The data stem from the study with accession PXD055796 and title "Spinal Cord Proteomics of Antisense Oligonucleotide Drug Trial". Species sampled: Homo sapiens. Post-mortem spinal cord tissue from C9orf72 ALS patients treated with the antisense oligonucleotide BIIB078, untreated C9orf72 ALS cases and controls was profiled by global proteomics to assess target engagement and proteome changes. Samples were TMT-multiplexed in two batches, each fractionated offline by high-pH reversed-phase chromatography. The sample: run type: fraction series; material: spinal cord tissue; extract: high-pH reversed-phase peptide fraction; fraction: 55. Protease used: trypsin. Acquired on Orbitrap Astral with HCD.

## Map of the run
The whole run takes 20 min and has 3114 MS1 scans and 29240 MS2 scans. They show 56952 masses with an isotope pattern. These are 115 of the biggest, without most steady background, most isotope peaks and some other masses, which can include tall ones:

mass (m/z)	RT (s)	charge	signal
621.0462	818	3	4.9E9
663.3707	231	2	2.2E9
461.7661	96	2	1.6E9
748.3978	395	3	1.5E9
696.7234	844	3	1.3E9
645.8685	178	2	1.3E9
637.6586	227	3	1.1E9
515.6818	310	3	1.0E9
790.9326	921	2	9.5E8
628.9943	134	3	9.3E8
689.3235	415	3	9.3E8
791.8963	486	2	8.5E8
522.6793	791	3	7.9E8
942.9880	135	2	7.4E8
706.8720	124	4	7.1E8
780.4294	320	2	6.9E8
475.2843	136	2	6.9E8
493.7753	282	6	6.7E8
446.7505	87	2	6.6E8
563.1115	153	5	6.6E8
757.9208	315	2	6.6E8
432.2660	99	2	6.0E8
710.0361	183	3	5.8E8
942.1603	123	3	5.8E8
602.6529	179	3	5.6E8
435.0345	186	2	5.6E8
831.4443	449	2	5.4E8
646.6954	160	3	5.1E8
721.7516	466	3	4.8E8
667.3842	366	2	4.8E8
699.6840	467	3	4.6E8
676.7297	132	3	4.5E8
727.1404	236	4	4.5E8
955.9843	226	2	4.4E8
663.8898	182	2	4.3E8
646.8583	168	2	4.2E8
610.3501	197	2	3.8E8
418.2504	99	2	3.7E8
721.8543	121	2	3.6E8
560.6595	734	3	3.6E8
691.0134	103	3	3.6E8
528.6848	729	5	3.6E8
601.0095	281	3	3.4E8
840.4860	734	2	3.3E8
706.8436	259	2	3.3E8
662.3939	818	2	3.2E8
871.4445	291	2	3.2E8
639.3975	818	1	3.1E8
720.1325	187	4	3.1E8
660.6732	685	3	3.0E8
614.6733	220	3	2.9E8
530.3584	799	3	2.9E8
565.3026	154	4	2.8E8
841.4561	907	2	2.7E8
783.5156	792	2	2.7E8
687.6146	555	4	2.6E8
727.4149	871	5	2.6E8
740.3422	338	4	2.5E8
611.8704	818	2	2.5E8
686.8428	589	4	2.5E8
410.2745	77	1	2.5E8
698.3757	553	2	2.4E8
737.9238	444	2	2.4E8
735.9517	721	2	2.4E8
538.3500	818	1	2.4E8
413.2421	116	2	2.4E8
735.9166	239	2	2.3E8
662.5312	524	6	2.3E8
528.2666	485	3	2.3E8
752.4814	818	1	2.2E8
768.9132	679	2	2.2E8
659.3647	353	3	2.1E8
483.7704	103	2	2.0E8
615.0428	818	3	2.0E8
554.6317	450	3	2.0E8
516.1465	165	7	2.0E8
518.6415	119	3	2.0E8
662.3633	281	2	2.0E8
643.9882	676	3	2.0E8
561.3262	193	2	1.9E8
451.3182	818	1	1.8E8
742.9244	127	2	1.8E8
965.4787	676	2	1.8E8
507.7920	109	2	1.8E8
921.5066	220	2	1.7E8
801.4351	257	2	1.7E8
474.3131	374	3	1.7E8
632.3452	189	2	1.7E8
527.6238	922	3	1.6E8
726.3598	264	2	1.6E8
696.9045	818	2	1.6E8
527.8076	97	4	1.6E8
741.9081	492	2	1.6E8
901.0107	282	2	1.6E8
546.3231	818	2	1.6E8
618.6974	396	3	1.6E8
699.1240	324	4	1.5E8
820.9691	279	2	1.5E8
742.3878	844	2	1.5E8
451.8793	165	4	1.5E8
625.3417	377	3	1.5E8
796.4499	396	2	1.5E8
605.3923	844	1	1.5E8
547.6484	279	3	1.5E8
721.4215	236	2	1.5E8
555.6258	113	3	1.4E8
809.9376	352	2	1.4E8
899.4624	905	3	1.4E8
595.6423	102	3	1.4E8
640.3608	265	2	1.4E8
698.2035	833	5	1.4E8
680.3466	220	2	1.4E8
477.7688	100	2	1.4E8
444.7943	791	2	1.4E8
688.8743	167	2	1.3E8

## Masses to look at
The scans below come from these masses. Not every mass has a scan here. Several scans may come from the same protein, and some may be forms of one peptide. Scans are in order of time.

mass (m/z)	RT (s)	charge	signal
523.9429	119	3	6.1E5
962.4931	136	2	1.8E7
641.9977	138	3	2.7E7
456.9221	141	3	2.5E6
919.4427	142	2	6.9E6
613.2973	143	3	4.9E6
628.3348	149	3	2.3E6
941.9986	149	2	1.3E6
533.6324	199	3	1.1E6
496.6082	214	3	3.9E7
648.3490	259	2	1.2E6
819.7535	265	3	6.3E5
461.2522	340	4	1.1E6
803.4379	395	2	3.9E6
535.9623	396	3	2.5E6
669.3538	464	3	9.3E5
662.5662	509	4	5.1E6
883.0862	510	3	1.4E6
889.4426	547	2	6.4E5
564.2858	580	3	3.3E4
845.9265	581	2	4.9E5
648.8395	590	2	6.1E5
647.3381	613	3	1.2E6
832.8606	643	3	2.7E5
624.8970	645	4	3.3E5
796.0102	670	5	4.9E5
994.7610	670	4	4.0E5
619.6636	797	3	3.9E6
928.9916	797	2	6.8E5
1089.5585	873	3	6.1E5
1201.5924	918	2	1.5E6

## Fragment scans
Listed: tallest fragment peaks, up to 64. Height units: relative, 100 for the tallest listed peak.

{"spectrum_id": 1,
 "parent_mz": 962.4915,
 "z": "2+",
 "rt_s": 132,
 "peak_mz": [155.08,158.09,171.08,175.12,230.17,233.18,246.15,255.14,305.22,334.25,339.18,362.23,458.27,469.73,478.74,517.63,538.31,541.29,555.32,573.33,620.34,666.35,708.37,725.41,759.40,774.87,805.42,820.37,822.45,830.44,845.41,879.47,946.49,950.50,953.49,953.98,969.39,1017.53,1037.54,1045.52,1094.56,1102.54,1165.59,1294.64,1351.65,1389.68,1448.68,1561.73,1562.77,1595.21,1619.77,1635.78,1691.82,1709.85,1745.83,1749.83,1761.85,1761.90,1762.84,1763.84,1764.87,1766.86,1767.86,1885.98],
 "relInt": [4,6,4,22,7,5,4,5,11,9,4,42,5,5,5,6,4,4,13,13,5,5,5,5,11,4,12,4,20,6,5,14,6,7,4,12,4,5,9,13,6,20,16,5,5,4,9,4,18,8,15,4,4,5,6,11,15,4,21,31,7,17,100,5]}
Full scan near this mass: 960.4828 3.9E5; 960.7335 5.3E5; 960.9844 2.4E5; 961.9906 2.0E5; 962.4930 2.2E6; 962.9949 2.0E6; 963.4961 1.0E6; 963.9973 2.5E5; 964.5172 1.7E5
Candidate: (+304.21)-GPNGEAGSAGPP(+15.99)GPP(+15.99)GLR
Confidence: more likely than not
Annotation: 175.12 [y1+ +R], 458.27 [y4+ +P(+15.99)GL], 555.32 [y5+ +P], 725.41 [y7+ +P(+15.99)G], 822.45 [y8+ +P], 879.47 [y9+ +G], 950.50 [y10+ +A], 1037.54 [y11+ +S], 1094.56 [y12+ +G], 1165.59 [y13+ +A], 1294.64 [y14+ +E], 1351.65 [y15+ +G], 1562.77 [y17+ +PN], 362.23 [b1+ +(+304.21)-G], 573.33 [b3+ +PN], 759.40 [b5+ +GE], 830.44 [b6+ +A], 1045.52 [b9+ +GSA], 1102.54 [b10+ +G], 158.09 [y1-NH3+], 708.37 [y7-NH3+], 805.42 [y8-NH3+], 1448.68 [b14-H2O+], 1561.73 [b15-H2O+], 1619.77 [b16-NH3+], 334.25 [a1+], 1017.53 [a9+], 953.49 [p-H2O++], 953.98 [p-NH3++], 155.08 [int. GP], 171.08 [int. P(+15.99)G]

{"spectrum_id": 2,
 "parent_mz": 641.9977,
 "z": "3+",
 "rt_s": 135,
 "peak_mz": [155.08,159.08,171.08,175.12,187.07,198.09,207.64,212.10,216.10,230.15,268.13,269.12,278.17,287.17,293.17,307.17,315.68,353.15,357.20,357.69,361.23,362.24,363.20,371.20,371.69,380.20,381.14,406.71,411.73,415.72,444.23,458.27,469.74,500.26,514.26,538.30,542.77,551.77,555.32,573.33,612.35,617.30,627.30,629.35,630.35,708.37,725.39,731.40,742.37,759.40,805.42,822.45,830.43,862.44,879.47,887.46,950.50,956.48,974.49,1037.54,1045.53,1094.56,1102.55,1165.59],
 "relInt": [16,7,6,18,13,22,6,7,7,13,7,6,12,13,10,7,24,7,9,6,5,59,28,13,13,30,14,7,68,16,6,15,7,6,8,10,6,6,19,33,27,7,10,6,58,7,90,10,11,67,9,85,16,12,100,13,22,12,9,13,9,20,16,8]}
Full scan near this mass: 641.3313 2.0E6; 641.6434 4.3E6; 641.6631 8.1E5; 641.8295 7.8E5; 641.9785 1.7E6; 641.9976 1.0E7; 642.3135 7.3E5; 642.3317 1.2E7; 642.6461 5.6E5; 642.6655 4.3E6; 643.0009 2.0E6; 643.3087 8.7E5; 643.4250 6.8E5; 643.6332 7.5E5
Candidate: (+304.21)-GPNGEAGSAGPP(+15.99)GPP(+15.99)GLR
Confidence: more likely than not
Annotation: 175.12 [y1+ +R], 458.27 [y4+ +P(+15.99)GL], 555.32 [y5+ +P], 278.17 [y5++], 612.35 [y6+ +G], 725.39 [y7+ +P(+15.99)], 363.20 [y7++], 822.45 [y8+ +P], 411.73 [y8++], 879.47 [y9+ +G], 950.50 [y10+ +A], 1037.54 [y11+ +S], 1094.56 [y12+ +G], 1165.59 [y13+ +A], 362.24 [b1+ +(+304.21)-G], 573.33 [b3+ +PN], 630.35 [b4+ +G], 759.40 [b5+ +E], 830.43 [b6+ +A], 887.46 [b7+ +G], 974.49 [b8+ +S], 1045.53 [b9+ +A], 1102.55 [b10+ +G], 538.30 [y5-NH3+], 708.37 [y7-NH3+], 805.42 [y8-NH3+], 862.44 [y9-NH3+], 742.37 [b5-NH3+], 956.48 [b8-H2O+], 731.40 [a5+], 155.08 [int. GP], 159.08 [int. SA], 171.08 [int. P(+15.99)G], 187.07 [int. GE], 198.09 [int. AGS-H2O], 212.10 [int. PN], 216.10 [int. AGS], 268.13 [int. GPP(+15.99)], 269.12 [int. PNG]

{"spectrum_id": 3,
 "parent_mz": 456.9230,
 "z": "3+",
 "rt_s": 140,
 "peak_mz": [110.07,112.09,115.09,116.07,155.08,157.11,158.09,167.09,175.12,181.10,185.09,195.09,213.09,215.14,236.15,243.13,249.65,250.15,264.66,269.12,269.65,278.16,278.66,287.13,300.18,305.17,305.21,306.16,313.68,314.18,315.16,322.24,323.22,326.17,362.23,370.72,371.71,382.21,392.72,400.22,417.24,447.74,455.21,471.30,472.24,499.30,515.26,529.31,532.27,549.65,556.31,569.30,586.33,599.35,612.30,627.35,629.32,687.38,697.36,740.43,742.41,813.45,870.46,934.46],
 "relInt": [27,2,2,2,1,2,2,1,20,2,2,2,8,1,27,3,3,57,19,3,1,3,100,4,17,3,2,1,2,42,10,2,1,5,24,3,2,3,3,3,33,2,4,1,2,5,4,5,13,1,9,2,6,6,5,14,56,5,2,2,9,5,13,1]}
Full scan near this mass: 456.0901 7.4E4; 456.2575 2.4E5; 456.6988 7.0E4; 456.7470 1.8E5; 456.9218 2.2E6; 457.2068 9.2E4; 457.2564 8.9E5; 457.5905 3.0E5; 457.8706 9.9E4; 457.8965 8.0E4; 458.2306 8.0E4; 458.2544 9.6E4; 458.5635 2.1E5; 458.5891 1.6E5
Candidate: (+304.21)-GHGALPDLER
Confidence: almost certain
Annotation: 175.12 [y1+ +R], 417.24 [y3+ +LE], 532.27 [y4+ +D], 629.32 [y5+ +P], 315.16 [y5++], 742.41 [y6+ +L], 371.71 [y6++], 813.45 [y7+ +A], 870.46 [y8+ +G], 362.23 [b1+ +(+304.21)-G], 499.30 [b2+ +H], 250.15 [b2++], 556.31 [b3+ +G], 278.66 [b3++], 627.35 [b4+ +A], 314.18 [b4++], 740.43 [b5+ +L], 370.72 [b5++], 157.11 [y1-H2O+], 158.09 [y1-NH3+], 287.13 [y2-NH3+], 400.22 [y3-NH3+], 612.30 [y5-NH3+], 306.16 [y5-H2O++], 269.65 [b3-H2O++], 305.17 [b4-H2O++], 471.30 [a2+], 599.35 [a4+], 167.09 [int. HG-CO], 185.09 [int. PD-CO], 195.09 [int. HG], 213.09 [int. PD], 215.14 [int. LE-CO], 243.13 [int. LE], 326.17 [int. LPD], 455.21 [int. PDLE], 110.07 [imm. H], 112.09 [imm. R-NH3], 305.21 [whole tag]

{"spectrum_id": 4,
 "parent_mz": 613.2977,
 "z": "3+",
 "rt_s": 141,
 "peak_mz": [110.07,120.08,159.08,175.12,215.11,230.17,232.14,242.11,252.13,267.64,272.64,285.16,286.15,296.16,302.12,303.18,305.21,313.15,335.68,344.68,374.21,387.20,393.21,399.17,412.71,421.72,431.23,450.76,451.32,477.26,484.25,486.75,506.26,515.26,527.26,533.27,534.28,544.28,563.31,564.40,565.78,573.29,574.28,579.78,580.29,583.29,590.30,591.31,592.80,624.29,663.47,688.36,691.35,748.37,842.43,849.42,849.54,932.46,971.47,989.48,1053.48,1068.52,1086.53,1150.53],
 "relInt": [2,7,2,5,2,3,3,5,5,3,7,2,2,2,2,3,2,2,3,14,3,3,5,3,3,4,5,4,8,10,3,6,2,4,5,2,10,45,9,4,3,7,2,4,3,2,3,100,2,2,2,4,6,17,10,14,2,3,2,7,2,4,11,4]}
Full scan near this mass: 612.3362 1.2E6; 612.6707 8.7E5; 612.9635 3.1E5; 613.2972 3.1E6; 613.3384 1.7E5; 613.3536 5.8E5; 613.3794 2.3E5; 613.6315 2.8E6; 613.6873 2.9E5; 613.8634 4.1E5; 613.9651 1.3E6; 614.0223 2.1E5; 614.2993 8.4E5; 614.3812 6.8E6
Candidate: (+304.21)-GDGGPPGM(+15.99)TGFP(+15.99)GAAGR
Confidence: highly likely
Annotation: 175.12 [y1+ +R], 232.14 [y2+ +G], 303.18 [y3+ +A], 374.21 [y4+ +A], 431.23 [y5+ +G], 544.28 [y6+ +P(+15.99)], 272.64 [y6++], 691.35 [y7+ +F], 748.37 [y8+ +G], 849.42 [y9+ +T], 1053.48 [y11+ +GM(+15.99)], 1150.53 [y12+ +P], 624.29 [y13++ +P], 477.26 [b2+ +(+304.21)-GD], 534.28 [b3+ +G], 591.31 [b4+ +G], 688.36 [b5+ +P], 842.43 [b7+ +PG], 989.48 [b8+ +M(+15.99)], 215.11 [y2-NH3+], 286.15 [y3-NH3+], 527.26 [y6-NH3+], 932.46 [y10-CH4SO+], 1086.53 [y12-CH4SO+], 573.29 [b4-H2O+], 971.47 [b8-H2O+], 563.31 [a4+], 159.08 [int. TG], 242.11 [int. P(+15.99)GA], 252.13 [int. GPP], 302.12 [int. PGM(+15.99)], 313.15 [int. P(+15.99)GAA], 399.17 [int. PPGM(+15.99)], 120.08 [imm. F], 305.21 [whole tag]

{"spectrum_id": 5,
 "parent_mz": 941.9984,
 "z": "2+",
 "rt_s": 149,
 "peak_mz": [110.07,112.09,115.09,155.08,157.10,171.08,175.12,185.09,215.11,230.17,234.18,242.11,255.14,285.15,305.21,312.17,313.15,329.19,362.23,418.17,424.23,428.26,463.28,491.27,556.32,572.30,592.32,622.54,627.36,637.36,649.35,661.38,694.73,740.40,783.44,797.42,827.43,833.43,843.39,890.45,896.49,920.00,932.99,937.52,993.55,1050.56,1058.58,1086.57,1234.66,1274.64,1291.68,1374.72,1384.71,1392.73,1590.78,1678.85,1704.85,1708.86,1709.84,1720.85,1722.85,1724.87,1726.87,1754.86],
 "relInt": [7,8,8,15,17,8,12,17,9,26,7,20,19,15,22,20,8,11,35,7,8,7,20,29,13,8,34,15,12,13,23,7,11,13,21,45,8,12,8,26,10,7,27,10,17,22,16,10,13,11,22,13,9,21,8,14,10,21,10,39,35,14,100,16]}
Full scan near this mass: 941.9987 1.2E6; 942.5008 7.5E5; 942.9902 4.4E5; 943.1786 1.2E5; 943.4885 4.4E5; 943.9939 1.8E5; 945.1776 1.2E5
Candidate: (+304.21)-GETGPSGPVGP(+15.99)AGAVGPR
Confidence: highly likely
Annotation: 175.12 [y1+ +R], 329.19 [y3+ +GP], 428.26 [y4+ +V], 556.32 [y6+ +GA], 627.36 [y7+ +A], 740.40 [y8+ +P(+15.99)], 797.42 [y9+ +G], 896.49 [y10+ +V], 993.55 [y11+ +P], 1050.56 [y12+ +G], 1234.66 [y14+ +PS], 1291.68 [y15+ +G], 1392.73 [y16+ +T], 362.23 [b1+ +(+304.21)-G], 491.27 [b2+ +E], 592.32 [b3+ +T], 649.35 [b4+ +G], 833.43 [b6+ +PS], 890.45 [b7+ +G], 1086.57 [b9+ +PV], 1384.71 [b13+], 1708.86 [b17+], 255.14 [y2-NH3+], 312.17 [y3-NH3+], 1274.64 [y15-NH3+], 1374.72 [y16-H2O+], 463.28 [a2+], 1058.58 [a9+], 932.99 [p-H2O++], 155.08 [int. GP], 157.10 [int. VG], 171.08 [int. GP(+15.99)], 185.09 [int. PS], 242.11 [int. GPS], 285.15 [int. GAVG], 313.15 [int. P(+15.99)AGA], 112.09 [imm. R-NH3], 305.21 [whole tag]

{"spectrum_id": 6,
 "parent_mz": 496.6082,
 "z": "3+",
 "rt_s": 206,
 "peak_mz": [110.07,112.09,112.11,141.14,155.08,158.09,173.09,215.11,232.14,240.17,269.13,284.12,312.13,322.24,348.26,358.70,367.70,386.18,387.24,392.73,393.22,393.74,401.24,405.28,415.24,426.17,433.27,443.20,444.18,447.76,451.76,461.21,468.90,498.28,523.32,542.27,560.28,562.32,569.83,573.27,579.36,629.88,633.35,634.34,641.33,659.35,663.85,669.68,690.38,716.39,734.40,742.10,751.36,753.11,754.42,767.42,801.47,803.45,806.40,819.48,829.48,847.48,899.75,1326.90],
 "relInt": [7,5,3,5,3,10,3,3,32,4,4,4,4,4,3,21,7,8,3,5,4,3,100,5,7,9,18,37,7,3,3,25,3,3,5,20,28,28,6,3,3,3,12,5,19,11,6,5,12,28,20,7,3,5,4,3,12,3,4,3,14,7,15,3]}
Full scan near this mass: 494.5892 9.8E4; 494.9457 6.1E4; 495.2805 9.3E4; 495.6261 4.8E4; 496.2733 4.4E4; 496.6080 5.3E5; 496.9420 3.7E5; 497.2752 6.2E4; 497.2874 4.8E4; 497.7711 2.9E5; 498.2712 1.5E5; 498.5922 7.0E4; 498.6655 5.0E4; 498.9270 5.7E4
Candidate: no reliable match

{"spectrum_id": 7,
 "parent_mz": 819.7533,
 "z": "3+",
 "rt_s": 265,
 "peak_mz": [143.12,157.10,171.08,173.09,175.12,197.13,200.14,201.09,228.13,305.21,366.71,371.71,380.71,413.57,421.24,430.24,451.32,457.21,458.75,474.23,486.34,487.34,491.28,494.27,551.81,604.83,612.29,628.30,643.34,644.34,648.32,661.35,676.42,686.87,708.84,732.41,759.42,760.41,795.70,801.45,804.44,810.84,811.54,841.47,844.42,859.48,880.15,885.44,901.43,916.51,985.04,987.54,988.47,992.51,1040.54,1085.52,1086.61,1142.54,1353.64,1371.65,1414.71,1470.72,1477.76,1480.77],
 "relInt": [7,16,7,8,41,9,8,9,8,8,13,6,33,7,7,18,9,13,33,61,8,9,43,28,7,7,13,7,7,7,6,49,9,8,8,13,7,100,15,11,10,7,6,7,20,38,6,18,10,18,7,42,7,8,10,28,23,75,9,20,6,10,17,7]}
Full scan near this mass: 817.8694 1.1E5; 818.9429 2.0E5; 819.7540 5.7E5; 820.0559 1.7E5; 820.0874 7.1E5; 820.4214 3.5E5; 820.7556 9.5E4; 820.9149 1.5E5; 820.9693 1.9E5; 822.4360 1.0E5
Candidate: (+304.21)-GEP(+15.99)GVVGAVGTAGPSGP(+15.99)SGLP(+15.99)GER
Confidence: more likely than not
Annotation: 175.12 [y1+ +R], 474.23 [y4+ +P(+15.99)GE], 644.34 [y6+ +GL], 844.42 [y8+ +P(+15.99)S], 901.43 [y9+ +G], 988.47 [y10+ +S], 1085.52 [y11+ +P], 1142.54 [y12+ +G], 1371.65 [y15+ +GTA], 1470.72 [y16+ +V], 491.28 [b2+ +(+304.21)-GE], 661.35 [b4+ +P(+15.99)G], 760.41 [b5+ +V], 859.48 [b6+ +V], 916.51 [b7+ +G], 987.54 [b8+ +A], 1086.61 [b9+ +V], 457.21 [y4-NH3+], 1353.64 [y15-H2O+], 643.34 [b4-H2O+], 841.47 [b6-H2O+], 157.10 [int. GV], 171.08 [int. P(+15.99)G], 173.09 [int. TA], 201.09 [int. P(+15.99)S], 228.13 [int. VGA], 305.21 [whole tag]

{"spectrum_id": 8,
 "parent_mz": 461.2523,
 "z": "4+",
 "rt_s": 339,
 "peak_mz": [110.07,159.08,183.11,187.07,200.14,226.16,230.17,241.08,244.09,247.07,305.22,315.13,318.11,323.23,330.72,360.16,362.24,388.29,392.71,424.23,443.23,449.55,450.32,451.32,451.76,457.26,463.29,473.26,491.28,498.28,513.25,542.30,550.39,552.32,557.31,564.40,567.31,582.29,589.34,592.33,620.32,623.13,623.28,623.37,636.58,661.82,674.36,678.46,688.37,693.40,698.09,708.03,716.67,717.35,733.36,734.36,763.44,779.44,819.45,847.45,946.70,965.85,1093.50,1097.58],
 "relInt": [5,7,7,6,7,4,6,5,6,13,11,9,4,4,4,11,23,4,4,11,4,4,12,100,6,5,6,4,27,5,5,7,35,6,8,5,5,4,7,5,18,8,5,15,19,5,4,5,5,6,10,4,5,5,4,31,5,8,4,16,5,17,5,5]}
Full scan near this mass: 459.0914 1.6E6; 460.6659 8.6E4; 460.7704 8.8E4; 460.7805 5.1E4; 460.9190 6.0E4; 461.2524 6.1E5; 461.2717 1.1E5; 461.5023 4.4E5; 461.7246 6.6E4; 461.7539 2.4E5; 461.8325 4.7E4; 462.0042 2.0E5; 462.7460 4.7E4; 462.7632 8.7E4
Candidate: (+304.21)-GEENLMDAQVK(+304.21)
Confidence: almost certain
Annotation: 451.32 [y1+ +K(+304.21)], 226.16 [y1++], 550.39 [y2+ +V], 498.28 [y6++], 362.24 [b1+ +(+304.21)-G], 491.28 [b2+ +E], 620.32 [b3+ +E], 734.36 [b4+ +N], 847.45 [b5+ +L], 1093.50 [b7+ +MD], 473.26 [b2-H2O+], 463.29 [a2+], 592.33 [a3+], 819.45 [a5+], 159.08 [int. DA-CO], 187.07 [int. DA], 244.09 [int. EN], 247.07 [int. MD], 315.13 [int. DAQ], 318.11 [int. MDA], 360.16 [int. LMD], 305.22 [whole tag]

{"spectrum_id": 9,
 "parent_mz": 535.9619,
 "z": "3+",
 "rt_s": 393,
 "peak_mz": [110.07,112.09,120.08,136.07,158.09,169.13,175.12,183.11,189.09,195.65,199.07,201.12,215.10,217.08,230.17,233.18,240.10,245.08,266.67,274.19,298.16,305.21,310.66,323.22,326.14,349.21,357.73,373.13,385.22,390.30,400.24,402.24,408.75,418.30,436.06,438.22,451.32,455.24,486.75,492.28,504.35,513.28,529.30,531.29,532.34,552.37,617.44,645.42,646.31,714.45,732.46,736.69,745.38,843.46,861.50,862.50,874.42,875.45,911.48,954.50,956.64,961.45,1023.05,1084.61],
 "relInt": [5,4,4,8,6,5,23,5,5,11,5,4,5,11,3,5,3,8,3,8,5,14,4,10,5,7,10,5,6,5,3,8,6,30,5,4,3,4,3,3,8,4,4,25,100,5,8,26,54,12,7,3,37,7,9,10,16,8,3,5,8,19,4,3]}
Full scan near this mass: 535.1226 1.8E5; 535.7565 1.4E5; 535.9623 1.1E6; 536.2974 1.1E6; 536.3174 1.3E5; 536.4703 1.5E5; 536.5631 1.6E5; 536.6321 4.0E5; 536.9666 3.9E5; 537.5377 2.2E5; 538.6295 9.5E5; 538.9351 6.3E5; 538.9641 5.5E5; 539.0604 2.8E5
Candidate: (+304.21)-LNISEVDEQVR
Confidence: almost certain
Annotation: 175.12 [y1+ +R], 274.19 [y2+ +V], 402.24 [y3+ +Q], 531.29 [y4+ +E], 646.31 [y5+ +D], 745.38 [y6+ +V], 874.42 [y7+ +E], 961.45 [y8+ +S], 418.30 [b1+ +(+304.21)-L], 532.34 [b2+ +N], 645.42 [b3+ +I], 861.50 [b5+ +SE], 158.09 [y1-NH3+], 385.22 [y3-NH3+], 513.28 [y4-H2O+], 714.45 [b4-H2O+], 390.30 [a1+], 504.35 [a2+], 183.11 [int. IS-H2O], 189.09 [int. SE-CO], 199.07 [int. SE-H2O], 201.12 [int. IS], 215.10 [int. VD], 217.08 [int. SE], 245.08 [int. DE], 373.13 [int. DEQ], 112.09 [imm. R-NH3], 305.21 [whole tag], 862.50 [b5+ 13C]

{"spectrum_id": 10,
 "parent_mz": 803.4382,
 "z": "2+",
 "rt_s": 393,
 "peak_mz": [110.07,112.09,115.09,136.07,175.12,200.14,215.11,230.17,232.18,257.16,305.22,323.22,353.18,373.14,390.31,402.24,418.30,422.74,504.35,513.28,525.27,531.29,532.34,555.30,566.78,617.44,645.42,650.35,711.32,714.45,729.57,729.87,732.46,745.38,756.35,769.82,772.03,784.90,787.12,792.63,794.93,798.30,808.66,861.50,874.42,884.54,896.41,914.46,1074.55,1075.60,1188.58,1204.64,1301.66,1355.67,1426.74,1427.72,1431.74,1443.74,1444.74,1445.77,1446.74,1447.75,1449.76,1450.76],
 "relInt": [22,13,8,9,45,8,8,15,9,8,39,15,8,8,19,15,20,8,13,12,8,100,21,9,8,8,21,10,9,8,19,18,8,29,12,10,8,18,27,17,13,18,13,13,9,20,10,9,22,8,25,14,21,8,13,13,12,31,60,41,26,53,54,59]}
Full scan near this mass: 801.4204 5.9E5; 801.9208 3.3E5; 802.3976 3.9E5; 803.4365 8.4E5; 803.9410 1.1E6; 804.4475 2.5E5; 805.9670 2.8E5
Same neutral mass as scan 9, in a different charge state and at about the same time. Recurring here: scan 9's b2+, b3+, b5+, y1+, y3+, y4+, y6+ and y7+.
Candidate: (+304.21)-LNISEVDEQVR
Confidence: almost certain
Annotation: 175.12 [y1+ +R], 402.24 [y3+ +QV], 531.29 [y4+ +E], 745.38 [y6+ +VD], 874.42 [y7+ +E], 1074.55 [y9+ +IS], 1188.58 [y10+ +N], 418.30 [b1+ +(+304.21)-L], 532.34 [b2+ +N], 645.42 [b3+ +I], 732.46 [b4+ +S], 861.50 [b5+ +E], 1075.60 [b7+ +VD], 1204.64 [b8+ +E], 1431.74 [b10+ +QV], 257.16 [y2-NH3+], 513.28 [y4-H2O+], 714.45 [b4-H2O+], 390.31 [a1+], 504.35 [a2+], 617.44 [a3+], 794.93 [p-NH3++], 373.14 [int. DEQ], 112.09 [imm. R-NH3], 305.22 [whole tag]

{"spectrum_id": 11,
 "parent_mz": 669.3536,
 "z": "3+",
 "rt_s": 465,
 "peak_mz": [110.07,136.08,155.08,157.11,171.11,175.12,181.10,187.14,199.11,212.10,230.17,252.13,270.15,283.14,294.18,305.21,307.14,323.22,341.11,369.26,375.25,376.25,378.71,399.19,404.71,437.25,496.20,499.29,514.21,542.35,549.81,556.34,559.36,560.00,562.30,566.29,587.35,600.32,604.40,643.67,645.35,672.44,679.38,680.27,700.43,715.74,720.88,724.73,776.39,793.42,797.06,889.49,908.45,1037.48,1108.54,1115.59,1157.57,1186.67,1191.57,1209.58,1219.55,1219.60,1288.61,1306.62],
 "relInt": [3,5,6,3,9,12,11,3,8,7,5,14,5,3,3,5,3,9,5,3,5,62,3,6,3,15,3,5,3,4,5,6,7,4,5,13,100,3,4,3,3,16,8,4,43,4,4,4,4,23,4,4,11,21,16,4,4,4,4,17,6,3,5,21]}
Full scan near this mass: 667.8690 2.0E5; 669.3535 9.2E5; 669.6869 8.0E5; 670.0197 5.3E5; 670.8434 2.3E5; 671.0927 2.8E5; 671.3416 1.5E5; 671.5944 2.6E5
Candidate: (+304.21)-APNLPTAEDNLEYVR
Confidence: almost certain
Annotation: 175.12 [y1+ +R], 437.25 [y3+ +YV], 566.29 [y4+ +E], 679.38 [y5+ +L], 793.42 [y6+ +N], 908.45 [y7+ +D], 1037.48 [y8+ +E], 1108.54 [y9+ +A], 1209.58 [y10+ +T], 1306.62 [y11+ +P], 376.25 [b1+ +(+304.21)-A], 587.35 [b3+ +PN], 700.43 [b4+ +L], 776.39 [y6-NH3+], 1191.57 [y10-H2O+], 1288.61 [y11-H2O+], 559.36 [a3+], 672.44 [a4+], 171.11 [int. PT-CO], 181.10 [int. PT-H2O], 199.11 [int. PT], 212.10 [int. PN], 399.19 [int. PTAE], 514.21 [int. PTAED], 136.08 [imm. Y], 305.21 [whole tag]

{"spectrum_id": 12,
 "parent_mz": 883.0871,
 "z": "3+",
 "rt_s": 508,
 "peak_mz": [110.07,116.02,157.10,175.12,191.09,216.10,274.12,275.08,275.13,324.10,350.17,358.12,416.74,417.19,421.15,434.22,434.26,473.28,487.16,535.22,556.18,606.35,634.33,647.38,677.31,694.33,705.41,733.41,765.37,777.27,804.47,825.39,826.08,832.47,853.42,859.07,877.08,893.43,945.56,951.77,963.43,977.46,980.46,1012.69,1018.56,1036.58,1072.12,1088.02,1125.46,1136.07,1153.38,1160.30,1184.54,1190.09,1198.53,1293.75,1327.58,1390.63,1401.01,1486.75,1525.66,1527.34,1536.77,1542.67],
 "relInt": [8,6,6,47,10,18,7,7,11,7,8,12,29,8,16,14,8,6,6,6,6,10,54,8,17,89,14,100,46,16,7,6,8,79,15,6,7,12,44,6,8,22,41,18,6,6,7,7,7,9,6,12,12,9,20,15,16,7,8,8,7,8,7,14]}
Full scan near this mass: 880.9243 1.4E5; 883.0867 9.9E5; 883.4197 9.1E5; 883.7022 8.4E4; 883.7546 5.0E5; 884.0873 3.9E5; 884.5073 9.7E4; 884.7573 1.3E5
Candidate: (+304.21)-EAEVVLC(+57.02)GGTESMSQAPYC(+57.02)VR
Confidence: almost certain
Annotation: 175.12 [y1+ +R], 434.22 [y3+ +C(+57.02)V], 694.33 [y5+ +PY], 765.37 [y6+ +A], 893.43 [y7+ +Q], 980.46 [y8+ +S], 1198.53 [y10+ +SM], 1327.58 [y11+ +E], 1542.67 [y14+ +GGT], 434.26 [b1+ +(+304.21)-E], 634.33 [b3+ +AE], 733.41 [b4+ +V], 832.47 [b5+ +V], 945.56 [b6+ +L], 417.19 [y3-NH3+], 677.31 [y5-NH3+], 963.43 [y8-NH3+], 1525.66 [y14-NH3+], 705.41 [a4+], 877.08 [p-H2O+++], 216.10 [int. SQ], 274.12 [int. LC(+57.02)], 275.08 [int. C(+57.02)GG], 324.10 [int. YC(+57.02)], 421.15 [int. PYC(+57.02)]

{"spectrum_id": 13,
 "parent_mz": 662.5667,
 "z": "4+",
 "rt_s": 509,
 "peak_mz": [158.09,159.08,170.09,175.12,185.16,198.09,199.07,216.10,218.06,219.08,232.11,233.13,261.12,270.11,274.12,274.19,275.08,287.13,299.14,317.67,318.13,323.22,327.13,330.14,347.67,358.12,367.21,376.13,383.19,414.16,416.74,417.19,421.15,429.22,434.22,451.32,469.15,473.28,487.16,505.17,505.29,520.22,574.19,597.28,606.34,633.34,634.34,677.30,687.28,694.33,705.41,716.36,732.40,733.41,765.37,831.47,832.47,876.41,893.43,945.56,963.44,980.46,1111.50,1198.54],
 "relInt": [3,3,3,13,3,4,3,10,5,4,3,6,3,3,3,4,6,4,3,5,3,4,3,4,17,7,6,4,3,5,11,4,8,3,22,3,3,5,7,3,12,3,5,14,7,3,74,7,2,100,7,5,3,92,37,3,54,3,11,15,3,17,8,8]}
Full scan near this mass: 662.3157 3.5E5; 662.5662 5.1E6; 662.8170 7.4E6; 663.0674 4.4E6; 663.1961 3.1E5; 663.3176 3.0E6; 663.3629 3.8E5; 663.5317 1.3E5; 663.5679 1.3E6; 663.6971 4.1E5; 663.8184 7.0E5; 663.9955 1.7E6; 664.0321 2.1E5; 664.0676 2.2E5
The same neutral mass as scan 12, in a different charge state and at about the same time. Shared peaks include that scan's b5+, b6+, y1+, y5+, y6+, y7+, y8+ and y10+.
Candidate: (+304.21)-EAEVVLC(+57.02)GGTESMSQAPYC(+57.02)VR
Confidence: almost certain
Annotation: 175.12 [y1+ +R], 274.19 [y2+ +V], 597.28 [y4+ +YC(+57.02)], 694.33 [y5+ +P], 347.67 [y5++], 765.37 [y6+ +A], 383.19 [y6++], 893.43 [y7+ +Q], 980.46 [y8+ +S], 1111.50 [y9+ +M], 1198.54 [y10+ +S], 505.29 [b2+ +(+304.21)-EA], 634.34 [b3+ +E], 733.41 [b4+ +V], 832.47 [b5+ +V], 945.56 [b6+ +L], 158.09 [y1-NH3+], 417.19 [y3-NH3+], 677.30 [y5-NH3+], 876.41 [y7-NH3+], 963.44 [y8-NH3+], 606.34 [a3+], 705.41 [a4+], 159.08 [int. GT], 198.09 [int. SQ-H2O], 216.10 [int. SQ], 218.06 [int. C(+57.02)G], 219.08 [int. SM], 233.13 [int. PY-CO], 261.12 [int. PY], 274.12 [int. LC(+57.02)], 275.08 [int. C(+57.02)GG], 287.13 [int. SQA], 318.13 [int. TES], 376.13 [int. C(+57.02)GGT], 421.15 [int. PYC(+57.02)], 520.22 [int. PYC(+57.02)V]

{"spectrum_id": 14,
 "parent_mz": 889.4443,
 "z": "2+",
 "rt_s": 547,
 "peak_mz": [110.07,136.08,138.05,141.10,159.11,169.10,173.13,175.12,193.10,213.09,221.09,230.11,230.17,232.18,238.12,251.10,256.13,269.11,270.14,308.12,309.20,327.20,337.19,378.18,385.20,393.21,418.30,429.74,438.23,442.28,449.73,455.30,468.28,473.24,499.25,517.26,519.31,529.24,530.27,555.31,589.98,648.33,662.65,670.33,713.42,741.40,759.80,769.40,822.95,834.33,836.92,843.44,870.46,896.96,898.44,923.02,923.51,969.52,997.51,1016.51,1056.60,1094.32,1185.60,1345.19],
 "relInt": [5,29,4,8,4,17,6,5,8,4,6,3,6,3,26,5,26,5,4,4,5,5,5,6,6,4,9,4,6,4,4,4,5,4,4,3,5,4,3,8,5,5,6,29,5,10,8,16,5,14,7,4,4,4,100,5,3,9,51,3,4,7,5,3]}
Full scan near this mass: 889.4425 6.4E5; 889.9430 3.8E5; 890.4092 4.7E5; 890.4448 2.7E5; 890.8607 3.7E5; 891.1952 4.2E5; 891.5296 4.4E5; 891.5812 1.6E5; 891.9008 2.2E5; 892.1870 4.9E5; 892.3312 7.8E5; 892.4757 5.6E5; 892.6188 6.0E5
Candidate: (+304.21)-YSDVEVPASVTGYS
Confidence: almost certain
Annotation: 269.11 [y2+ +YS], 468.28 [b1+ +(+304.21)-Y], 555.31 [b2+ +S], 670.33 [b3+ +D], 769.40 [b4+ +V], 898.44 [b5+ +E], 997.51 [b6+ +V], 251.10 [y2-H2O+], 308.12 [y3-H2O+], 969.52 [a6+], 141.10 [int. PA-CO], 169.10 [int. PA], 193.10 [int. GY-CO], 221.09 [int. GY], 238.12 [int. PAS-H2O], 256.13 [int. PAS], 136.08 [imm. Y]

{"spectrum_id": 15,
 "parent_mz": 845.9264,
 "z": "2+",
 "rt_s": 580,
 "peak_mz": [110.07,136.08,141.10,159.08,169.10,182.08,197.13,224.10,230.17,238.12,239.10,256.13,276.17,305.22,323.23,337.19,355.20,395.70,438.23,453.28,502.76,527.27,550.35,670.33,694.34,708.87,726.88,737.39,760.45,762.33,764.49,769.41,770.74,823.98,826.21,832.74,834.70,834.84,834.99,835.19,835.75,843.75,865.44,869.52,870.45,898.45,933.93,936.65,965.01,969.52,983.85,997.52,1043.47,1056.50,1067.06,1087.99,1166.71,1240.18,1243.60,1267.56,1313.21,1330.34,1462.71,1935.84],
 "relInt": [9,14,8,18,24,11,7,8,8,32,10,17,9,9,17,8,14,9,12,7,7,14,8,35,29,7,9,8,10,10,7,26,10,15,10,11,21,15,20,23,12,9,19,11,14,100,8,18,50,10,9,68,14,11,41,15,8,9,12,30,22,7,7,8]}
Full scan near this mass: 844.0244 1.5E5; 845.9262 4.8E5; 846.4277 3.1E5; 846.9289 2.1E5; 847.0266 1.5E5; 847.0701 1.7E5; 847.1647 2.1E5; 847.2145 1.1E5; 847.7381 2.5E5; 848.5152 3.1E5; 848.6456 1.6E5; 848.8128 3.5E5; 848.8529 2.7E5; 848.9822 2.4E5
Compared with scan 14, this peptide measures about 87.04 Da lighter. Recurring here: that scan's b3+, b4+, b5+ and b6+. Moved by the same mass: that scan's y2+ to 182.08 (y1+ here).
Candidate: (+304.21)-YSDVEVPASVTGY
Confidence: almost certain
Annotation: 182.08 [y1+ +Y], 239.10 [y2+ +G], 694.34 [y7+], 670.33 [b3+ +(+304.21)-YSD], 769.41 [b4+ +V], 898.45 [b5+ +E], 997.52 [b6+ +V], 870.45 [a5+], 969.52 [a6+], 238.12 [int. PAS-H2O], 256.13 [int. PAS], 355.20 [int. VPAS], 136.08 [imm. Y]

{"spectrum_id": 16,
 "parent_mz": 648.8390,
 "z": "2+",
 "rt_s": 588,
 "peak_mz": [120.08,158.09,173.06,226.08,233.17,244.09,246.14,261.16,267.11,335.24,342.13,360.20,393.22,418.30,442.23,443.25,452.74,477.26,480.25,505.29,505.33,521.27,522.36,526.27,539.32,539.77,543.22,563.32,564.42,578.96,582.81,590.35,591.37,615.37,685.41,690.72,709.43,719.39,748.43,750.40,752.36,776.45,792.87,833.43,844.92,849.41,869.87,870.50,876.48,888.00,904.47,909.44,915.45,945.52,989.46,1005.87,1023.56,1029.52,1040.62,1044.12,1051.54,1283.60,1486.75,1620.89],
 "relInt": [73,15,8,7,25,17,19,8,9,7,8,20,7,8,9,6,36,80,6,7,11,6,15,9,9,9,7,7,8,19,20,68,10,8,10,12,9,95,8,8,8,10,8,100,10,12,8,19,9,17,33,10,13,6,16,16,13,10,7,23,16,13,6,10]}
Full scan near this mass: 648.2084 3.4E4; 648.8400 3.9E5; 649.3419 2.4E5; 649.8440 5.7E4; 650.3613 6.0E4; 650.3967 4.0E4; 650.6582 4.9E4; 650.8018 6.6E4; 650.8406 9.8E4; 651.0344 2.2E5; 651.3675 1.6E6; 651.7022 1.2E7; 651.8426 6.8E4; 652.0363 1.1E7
Candidate: (+304.21)-GDLENAFLN
Confidence: almost certain
Annotation: 246.14 [y2+ +LN], 393.22 [y3+ +F], 477.26 [b2+ +(+304.21)-GD], 590.35 [b3+ +L], 719.39 [b4+ +E], 833.43 [b5+ +N], 904.47 [b6+ +A], 1051.54 [b7+ +F], 876.48 [a6+], 226.08 [int. EN-H2O], 244.09 [int. EN], 120.08 [imm. F]

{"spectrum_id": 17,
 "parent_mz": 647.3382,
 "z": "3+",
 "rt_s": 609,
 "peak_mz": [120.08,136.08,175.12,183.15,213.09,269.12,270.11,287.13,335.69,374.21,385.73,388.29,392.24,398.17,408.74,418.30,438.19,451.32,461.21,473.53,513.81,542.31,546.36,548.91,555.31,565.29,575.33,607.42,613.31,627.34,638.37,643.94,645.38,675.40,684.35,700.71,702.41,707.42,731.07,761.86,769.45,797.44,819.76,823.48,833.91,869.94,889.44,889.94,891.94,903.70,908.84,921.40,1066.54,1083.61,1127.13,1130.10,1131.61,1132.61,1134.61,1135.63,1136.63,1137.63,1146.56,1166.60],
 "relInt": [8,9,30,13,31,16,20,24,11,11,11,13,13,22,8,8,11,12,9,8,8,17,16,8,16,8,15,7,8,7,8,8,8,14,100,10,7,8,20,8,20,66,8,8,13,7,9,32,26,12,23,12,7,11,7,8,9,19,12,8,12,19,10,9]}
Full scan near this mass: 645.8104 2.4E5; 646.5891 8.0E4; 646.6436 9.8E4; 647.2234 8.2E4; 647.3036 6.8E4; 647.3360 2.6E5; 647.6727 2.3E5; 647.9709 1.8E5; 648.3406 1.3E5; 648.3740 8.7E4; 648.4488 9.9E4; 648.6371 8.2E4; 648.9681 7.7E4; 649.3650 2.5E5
Candidate: (+304.21)-LQEVEVPEDFGPVR with a sodium ion in place of a proton (+21.982 Da); the site is not settled
Confidence: less likely
Annotation: 175.12 [y1+ +R], 575.33 [y5+], 761.86 [y13++], 418.30 [b1+ +(+304.21)-L], 546.36 [b2+ +Q], 675.40 [b3+ +E], 921.40 [y8-NH3+], 461.21 [y8-NH3++], 120.08 [imm. F]

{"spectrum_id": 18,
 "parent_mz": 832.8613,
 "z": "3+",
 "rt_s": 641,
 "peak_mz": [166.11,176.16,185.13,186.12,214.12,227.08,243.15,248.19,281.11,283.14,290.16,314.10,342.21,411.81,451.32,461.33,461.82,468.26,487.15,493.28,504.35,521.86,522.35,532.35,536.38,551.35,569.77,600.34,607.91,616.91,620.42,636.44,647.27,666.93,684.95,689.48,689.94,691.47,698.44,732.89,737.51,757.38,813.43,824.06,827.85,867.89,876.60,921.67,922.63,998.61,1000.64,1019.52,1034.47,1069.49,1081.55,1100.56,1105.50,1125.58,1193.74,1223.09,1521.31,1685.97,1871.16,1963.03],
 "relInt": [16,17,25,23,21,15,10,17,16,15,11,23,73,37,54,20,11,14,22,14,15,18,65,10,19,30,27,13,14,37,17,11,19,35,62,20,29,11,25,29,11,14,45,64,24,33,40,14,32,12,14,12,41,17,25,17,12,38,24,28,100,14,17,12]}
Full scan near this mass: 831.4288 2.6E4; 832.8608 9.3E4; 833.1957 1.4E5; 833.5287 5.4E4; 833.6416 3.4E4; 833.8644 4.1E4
Candidate: (+304.21)-K(+304.21)LAPITYPQGLALAK(+304.21)
Confidence: almost certain
Annotation: 451.32 [y1+ +K(+304.21)], 522.35 [y2+ +A], 876.60 [y6+], 551.35 [y8++ +PQ], 737.51 [b1+ +(+304.21)-K(+304.21)], 461.33 [b3++ +LA], 616.91 [b6++ +PIT], 698.44 [b7++ +Y], 607.91 [b6-H2O++], 689.94 [b7-NH3++], 283.14 [int. PQG]

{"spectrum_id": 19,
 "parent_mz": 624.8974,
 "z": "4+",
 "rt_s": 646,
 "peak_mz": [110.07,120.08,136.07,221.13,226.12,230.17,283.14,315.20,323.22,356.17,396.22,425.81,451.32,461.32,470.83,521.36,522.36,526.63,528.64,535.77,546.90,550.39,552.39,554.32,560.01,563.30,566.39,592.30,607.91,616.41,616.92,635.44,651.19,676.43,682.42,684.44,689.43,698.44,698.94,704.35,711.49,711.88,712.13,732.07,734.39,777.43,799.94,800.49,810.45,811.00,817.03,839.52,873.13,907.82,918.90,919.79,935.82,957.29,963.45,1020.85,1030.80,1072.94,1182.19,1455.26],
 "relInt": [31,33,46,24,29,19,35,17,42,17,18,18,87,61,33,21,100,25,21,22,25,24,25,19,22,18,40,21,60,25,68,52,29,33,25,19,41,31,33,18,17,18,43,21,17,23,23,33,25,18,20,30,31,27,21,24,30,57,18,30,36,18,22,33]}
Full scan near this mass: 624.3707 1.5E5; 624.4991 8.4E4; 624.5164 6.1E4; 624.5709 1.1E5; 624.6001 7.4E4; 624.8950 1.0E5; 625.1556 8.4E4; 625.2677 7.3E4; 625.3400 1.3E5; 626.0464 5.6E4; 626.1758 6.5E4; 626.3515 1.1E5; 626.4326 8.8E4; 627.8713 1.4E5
The same neutral mass as scan 18, in a different charge state and at about the same time. Recurring here: scan 18's b3++, b6++, b7++, y1+ and y2+.
Candidate: (+304.21)-K(+304.21)LAPITYPQGLALAK(+304.21)
Confidence: almost certain
Annotation: 451.32 [y1+ +K(+304.21)], 522.36 [y2+ +A], 635.44 [y3+ +L], 425.81 [b2++ +(+304.21)-K(+304.21)L], 461.32 [b3++ +A], 566.39 [b5++ +PI], 616.92 [b6++ +T], 698.44 [b7++ +Y], 811.00 [b9++ +PQ], 839.52 [b10++ +G], 607.91 [b6-H2O++], 689.43 [b7-H2O++], 283.14 [int. PQG], 396.22 [int. PQGL], 136.07 [imm. Y], 698.94 [b7++ 13C]

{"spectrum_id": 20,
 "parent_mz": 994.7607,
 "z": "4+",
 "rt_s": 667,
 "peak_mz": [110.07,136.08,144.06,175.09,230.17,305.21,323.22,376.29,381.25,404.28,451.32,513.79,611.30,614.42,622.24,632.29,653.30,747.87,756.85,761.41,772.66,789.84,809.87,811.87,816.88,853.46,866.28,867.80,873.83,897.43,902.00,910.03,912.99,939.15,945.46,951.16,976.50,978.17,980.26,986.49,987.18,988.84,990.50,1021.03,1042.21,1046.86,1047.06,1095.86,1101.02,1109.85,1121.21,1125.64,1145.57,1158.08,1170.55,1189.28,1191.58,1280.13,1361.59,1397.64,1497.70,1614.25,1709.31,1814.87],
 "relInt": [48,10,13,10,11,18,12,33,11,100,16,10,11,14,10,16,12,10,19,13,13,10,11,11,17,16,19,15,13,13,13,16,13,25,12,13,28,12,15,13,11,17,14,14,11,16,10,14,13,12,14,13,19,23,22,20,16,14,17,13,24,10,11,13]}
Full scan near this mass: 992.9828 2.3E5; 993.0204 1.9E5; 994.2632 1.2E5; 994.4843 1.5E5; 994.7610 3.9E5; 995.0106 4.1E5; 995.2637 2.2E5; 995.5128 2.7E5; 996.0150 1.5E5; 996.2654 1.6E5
Candidate: (+304.21)-VPLVAPEDLRDDIIENAPTTHTEEYSGEEK(+304.21)
Confidence: highly likely
Annotation: 451.32 [y1+ +K(+304.21)], 853.46 [y5+], 1145.57 [y7+ +EY], 756.85 [y10++ +HTE], 1191.58 [y29+++], 404.28 [b1+ +(+304.21)-V], 614.42 [b3+ +PL], 1125.64 [b8+], 867.80 [b21+++], 897.43 [y13-H2O++], 376.29 [a1+], 990.50 [p-NH3++++], 381.25 [int. PLVA], 110.07 [imm. H], 136.08 [imm. Y], 305.21 [whole tag]

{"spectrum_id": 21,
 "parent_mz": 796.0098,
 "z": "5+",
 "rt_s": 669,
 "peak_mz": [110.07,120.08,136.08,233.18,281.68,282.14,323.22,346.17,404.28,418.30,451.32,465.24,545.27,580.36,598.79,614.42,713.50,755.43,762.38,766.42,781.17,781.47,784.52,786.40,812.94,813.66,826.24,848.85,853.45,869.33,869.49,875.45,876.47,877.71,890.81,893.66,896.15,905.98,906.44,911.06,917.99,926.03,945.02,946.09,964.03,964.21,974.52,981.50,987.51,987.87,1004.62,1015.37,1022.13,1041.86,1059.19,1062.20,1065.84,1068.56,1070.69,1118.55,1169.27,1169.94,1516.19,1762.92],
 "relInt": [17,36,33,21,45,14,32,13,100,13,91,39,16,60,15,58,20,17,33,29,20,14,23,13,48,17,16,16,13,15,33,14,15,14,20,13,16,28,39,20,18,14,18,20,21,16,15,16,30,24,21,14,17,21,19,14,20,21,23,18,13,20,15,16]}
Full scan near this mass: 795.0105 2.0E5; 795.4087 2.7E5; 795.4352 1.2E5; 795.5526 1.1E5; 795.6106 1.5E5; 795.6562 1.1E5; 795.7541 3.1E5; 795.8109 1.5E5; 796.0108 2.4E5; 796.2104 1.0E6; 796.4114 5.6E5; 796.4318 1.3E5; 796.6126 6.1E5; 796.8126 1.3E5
The same neutral mass as scan 20, at another charge and at about the same time. Recurring here: scan 20's b1+, b3+, y1+ and y5+.
Candidate: (+304.21)-VPLVAPEDLRDDIIENAPTTHTEEYSGEEK(+304.21)
Confidence: highly likely
Annotation: 451.32 [y1+ +K(+304.21)], 580.36 [y2+ +E], 766.42 [y4+ +GE], 853.45 [y5+ +S], 906.44 [y13++], 404.28 [b1+ +(+304.21)-V], 614.42 [b3+ +PL], 784.52 [b5+ +VA], 755.43 [b11++], 812.94 [b12++ +D], 869.49 [b13++ +I], 926.03 [b14++ +I], 987.51 [b24+++], 1041.86 [b25+++ +Y], 281.68 [y2-H2O++], 110.07 [imm. H], 136.08 [imm. Y]

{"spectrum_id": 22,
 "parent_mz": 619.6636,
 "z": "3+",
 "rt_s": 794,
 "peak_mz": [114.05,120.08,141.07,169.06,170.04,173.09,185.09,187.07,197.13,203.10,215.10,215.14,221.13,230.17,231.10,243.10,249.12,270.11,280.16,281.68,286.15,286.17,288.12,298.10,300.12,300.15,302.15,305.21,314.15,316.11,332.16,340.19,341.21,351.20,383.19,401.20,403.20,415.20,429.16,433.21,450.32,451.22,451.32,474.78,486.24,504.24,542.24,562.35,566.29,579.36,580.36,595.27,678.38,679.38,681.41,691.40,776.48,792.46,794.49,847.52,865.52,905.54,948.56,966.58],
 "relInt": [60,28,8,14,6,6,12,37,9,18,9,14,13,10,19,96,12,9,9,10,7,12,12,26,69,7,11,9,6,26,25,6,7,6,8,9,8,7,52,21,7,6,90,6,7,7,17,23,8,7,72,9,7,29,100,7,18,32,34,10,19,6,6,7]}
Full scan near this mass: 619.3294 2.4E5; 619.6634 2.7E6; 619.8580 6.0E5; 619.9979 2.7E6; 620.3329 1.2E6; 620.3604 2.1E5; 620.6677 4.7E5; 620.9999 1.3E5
Candidate: (+42.01)-AEGEITTFTALTEK(+304.21)
Confidence: almost certain
Annotation: 451.32 [y1+ +K(+304.21)], 580.36 [y2+ +E], 681.41 [y3+ +T], 341.21 [y3++], 794.49 [y4+ +L], 865.52 [y5+ +A], 966.58 [y6+ +T], 114.05 [b1+ +(+42.01)-A], 243.10 [b2+ +E], 300.12 [b3+ +G], 429.16 [b4+ +E], 542.24 [b5+ +I], 562.35 [y2-H2O+], 281.68 [y2-H2O++], 776.48 [y4-H2O+], 847.52 [y5-H2O+], 948.56 [y6-H2O+], 474.78 [y6-H2O++], 215.10 [a2+], 169.06 [int. EG-H2O], 173.09 [int. TA], 185.09 [int. TT-H2O], 187.07 [int. EG], 197.13 [int. IT-H2O], 203.10 [int. TT], 215.14 [int. IT], 221.13 [int. TF-CO], 231.10 [int. TE], 249.12 [int. TF], 286.17 [int. TAL], 298.10 [int. EGE-H2O], 300.15 [int. GEI], 316.11 [int. EGE], 401.20 [int. GEIT], 451.22 [int. TTFT], 120.08 [imm. F], 305.21 [whole tag]

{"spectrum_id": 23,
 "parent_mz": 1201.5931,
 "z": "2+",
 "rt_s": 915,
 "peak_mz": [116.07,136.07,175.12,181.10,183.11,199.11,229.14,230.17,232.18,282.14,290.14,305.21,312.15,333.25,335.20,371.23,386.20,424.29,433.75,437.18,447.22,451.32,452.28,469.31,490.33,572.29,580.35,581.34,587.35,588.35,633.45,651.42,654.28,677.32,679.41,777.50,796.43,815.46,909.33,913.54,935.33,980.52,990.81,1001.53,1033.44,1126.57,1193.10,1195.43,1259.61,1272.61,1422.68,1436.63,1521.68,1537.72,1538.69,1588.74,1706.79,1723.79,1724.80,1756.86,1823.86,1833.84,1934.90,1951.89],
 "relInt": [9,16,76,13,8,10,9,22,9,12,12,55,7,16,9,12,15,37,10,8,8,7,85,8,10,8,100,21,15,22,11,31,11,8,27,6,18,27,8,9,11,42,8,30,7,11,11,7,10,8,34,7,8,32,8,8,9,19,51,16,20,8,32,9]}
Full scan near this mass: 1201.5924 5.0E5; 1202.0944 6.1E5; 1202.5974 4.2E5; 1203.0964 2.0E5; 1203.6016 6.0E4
Candidate: (+304.21)-FQVWDYEEGEVEALLDR
Confidence: almost certain
Annotation: 175.12 [y1+ +R], 290.14 [y2+ +D], 587.35 [y5+ +ALL], 815.46 [y7+ +VE], 1001.53 [y9+ +GE], 1259.61 [y11+ +EE], 1422.68 [y12+ +Y], 1537.72 [y13+ +D], 1723.79 [y14+ +W], 452.28 [b1+ +(+304.21)-F], 580.35 [b2+ +Q], 679.41 [b3+ +V], 980.52 [b5+ +WD], 1272.61 [b7+ +YE], 386.20 [y3-NH3+], 1126.57 [b6-NH3+], 424.29 [a1+], 651.42 [a3+], 1193.10 [p-NH3++], 136.07 [imm. Y], 305.21 [whole tag]

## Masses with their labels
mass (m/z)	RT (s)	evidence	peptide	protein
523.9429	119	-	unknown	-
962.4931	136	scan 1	(+304.21)-GPNGEAGSAGPP(+15.99)GPP(+15.99)GLR (uncertain)	COL1A2, if the peptide is right
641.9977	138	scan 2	(+304.21)-GPNGEAGSAGPP(+15.99)GPP(+15.99)GLR (uncertain)	COL1A2, if the peptide is right
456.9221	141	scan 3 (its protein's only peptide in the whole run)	(+304.21)-GHGALPDLER	TMEM132E (rests on one peptide)
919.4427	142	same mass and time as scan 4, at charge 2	(+304.21)-GDGGPPGM(+15.99)TGFP(+15.99)GAAGR	COL1A2
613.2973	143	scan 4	(+304.21)-GDGGPPGM(+15.99)TGFP(+15.99)GAAGR	COL1A2
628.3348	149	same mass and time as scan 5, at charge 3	(+304.21)-GETGPSGPVGP(+15.99)AGAVGPR	COL1A2
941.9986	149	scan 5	(+304.21)-GETGPSGPVGP(+15.99)AGAVGPR	COL1A2
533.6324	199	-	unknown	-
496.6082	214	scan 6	unknown	-
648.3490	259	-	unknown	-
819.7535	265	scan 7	(+304.21)-GEP(+15.99)GVVGAVGTAGPSGP(+15.99)SGLP(+15.99)GER (uncertain)	COL1A2, if the peptide is right
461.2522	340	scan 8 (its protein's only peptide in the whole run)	(+304.21)-GEENLMDAQVK(+304.21)	CCT8 (rests on one peptide)
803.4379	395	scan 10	(+304.21)-LNISEVDEQVR	AMPD3
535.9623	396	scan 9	(+304.21)-LNISEVDEQVR	AMPD3
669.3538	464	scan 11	(+304.21)-APNLPTAEDNLEYVR	CRKL
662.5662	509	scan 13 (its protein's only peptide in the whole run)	(+304.21)-EAEVVLC(+57.02)GGTESMSQAPYC(+57.02)VR	ACAA2 (rests on one peptide)
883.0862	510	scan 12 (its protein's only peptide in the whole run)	(+304.21)-EAEVVLC(+57.02)GGTESMSQAPYC(+57.02)VR	ACAA2 (rests on one peptide)
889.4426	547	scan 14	(+304.21)-YSDVEVPASVTGYS	ADD1
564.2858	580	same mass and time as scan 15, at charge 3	(+304.21)-YSDVEVPASVTGY	ADD1
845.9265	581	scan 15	(+304.21)-YSDVEVPASVTGY	ADD1
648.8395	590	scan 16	(+304.21)-GDLENAFLN	ANXA2 (or a close relative)
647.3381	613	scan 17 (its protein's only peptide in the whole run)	(+304.21)-LQEVEVPEDFGPVR + a sodium ion in place of a proton (+21.982 Da) (site open) (only a guess)	EML2, if the peptide is right (rests on one peptide)
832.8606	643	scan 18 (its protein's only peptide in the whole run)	(+304.21)-K(+304.21)LAPITYPQGLALAK(+304.21)	RAC2 (rests on one peptide)
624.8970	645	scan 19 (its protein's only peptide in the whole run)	(+304.21)-K(+304.21)LAPITYPQGLALAK(+304.21)	RAC2 (rests on one peptide)
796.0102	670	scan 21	(+304.21)-VPLVAPEDLRDDIIENAPTTHTEEYSGEEK(+304.21)	PRMT5
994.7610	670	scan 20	(+304.21)-VPLVAPEDLRDDIIENAPTTHTEEYSGEEK(+304.21)	PRMT5
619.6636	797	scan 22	(+42.01)-AEGEITTFTALTEK(+304.21)	FGF1
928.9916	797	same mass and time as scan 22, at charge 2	(+42.01)-AEGEITTFTALTEK(+304.21)	FGF1
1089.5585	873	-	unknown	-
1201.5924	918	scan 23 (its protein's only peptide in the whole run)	(+304.21)-FQVWDYEEGEVEALLDR	DNPH1 (rests on one peptide)

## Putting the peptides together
- Scans 4 and 5: 2 peptides of Collagen alpha-2(I) chain (COL1A2, P08123). These scans cover residues 778-794 and 979-996 of its 1366 residues. Scans 1, 2 and 7 may belong here too.
- Scans 14 and 15: 2 peptides of Alpha-adducin (ADD1, P35611). These scans cover residues 407-420 of its 737 residues.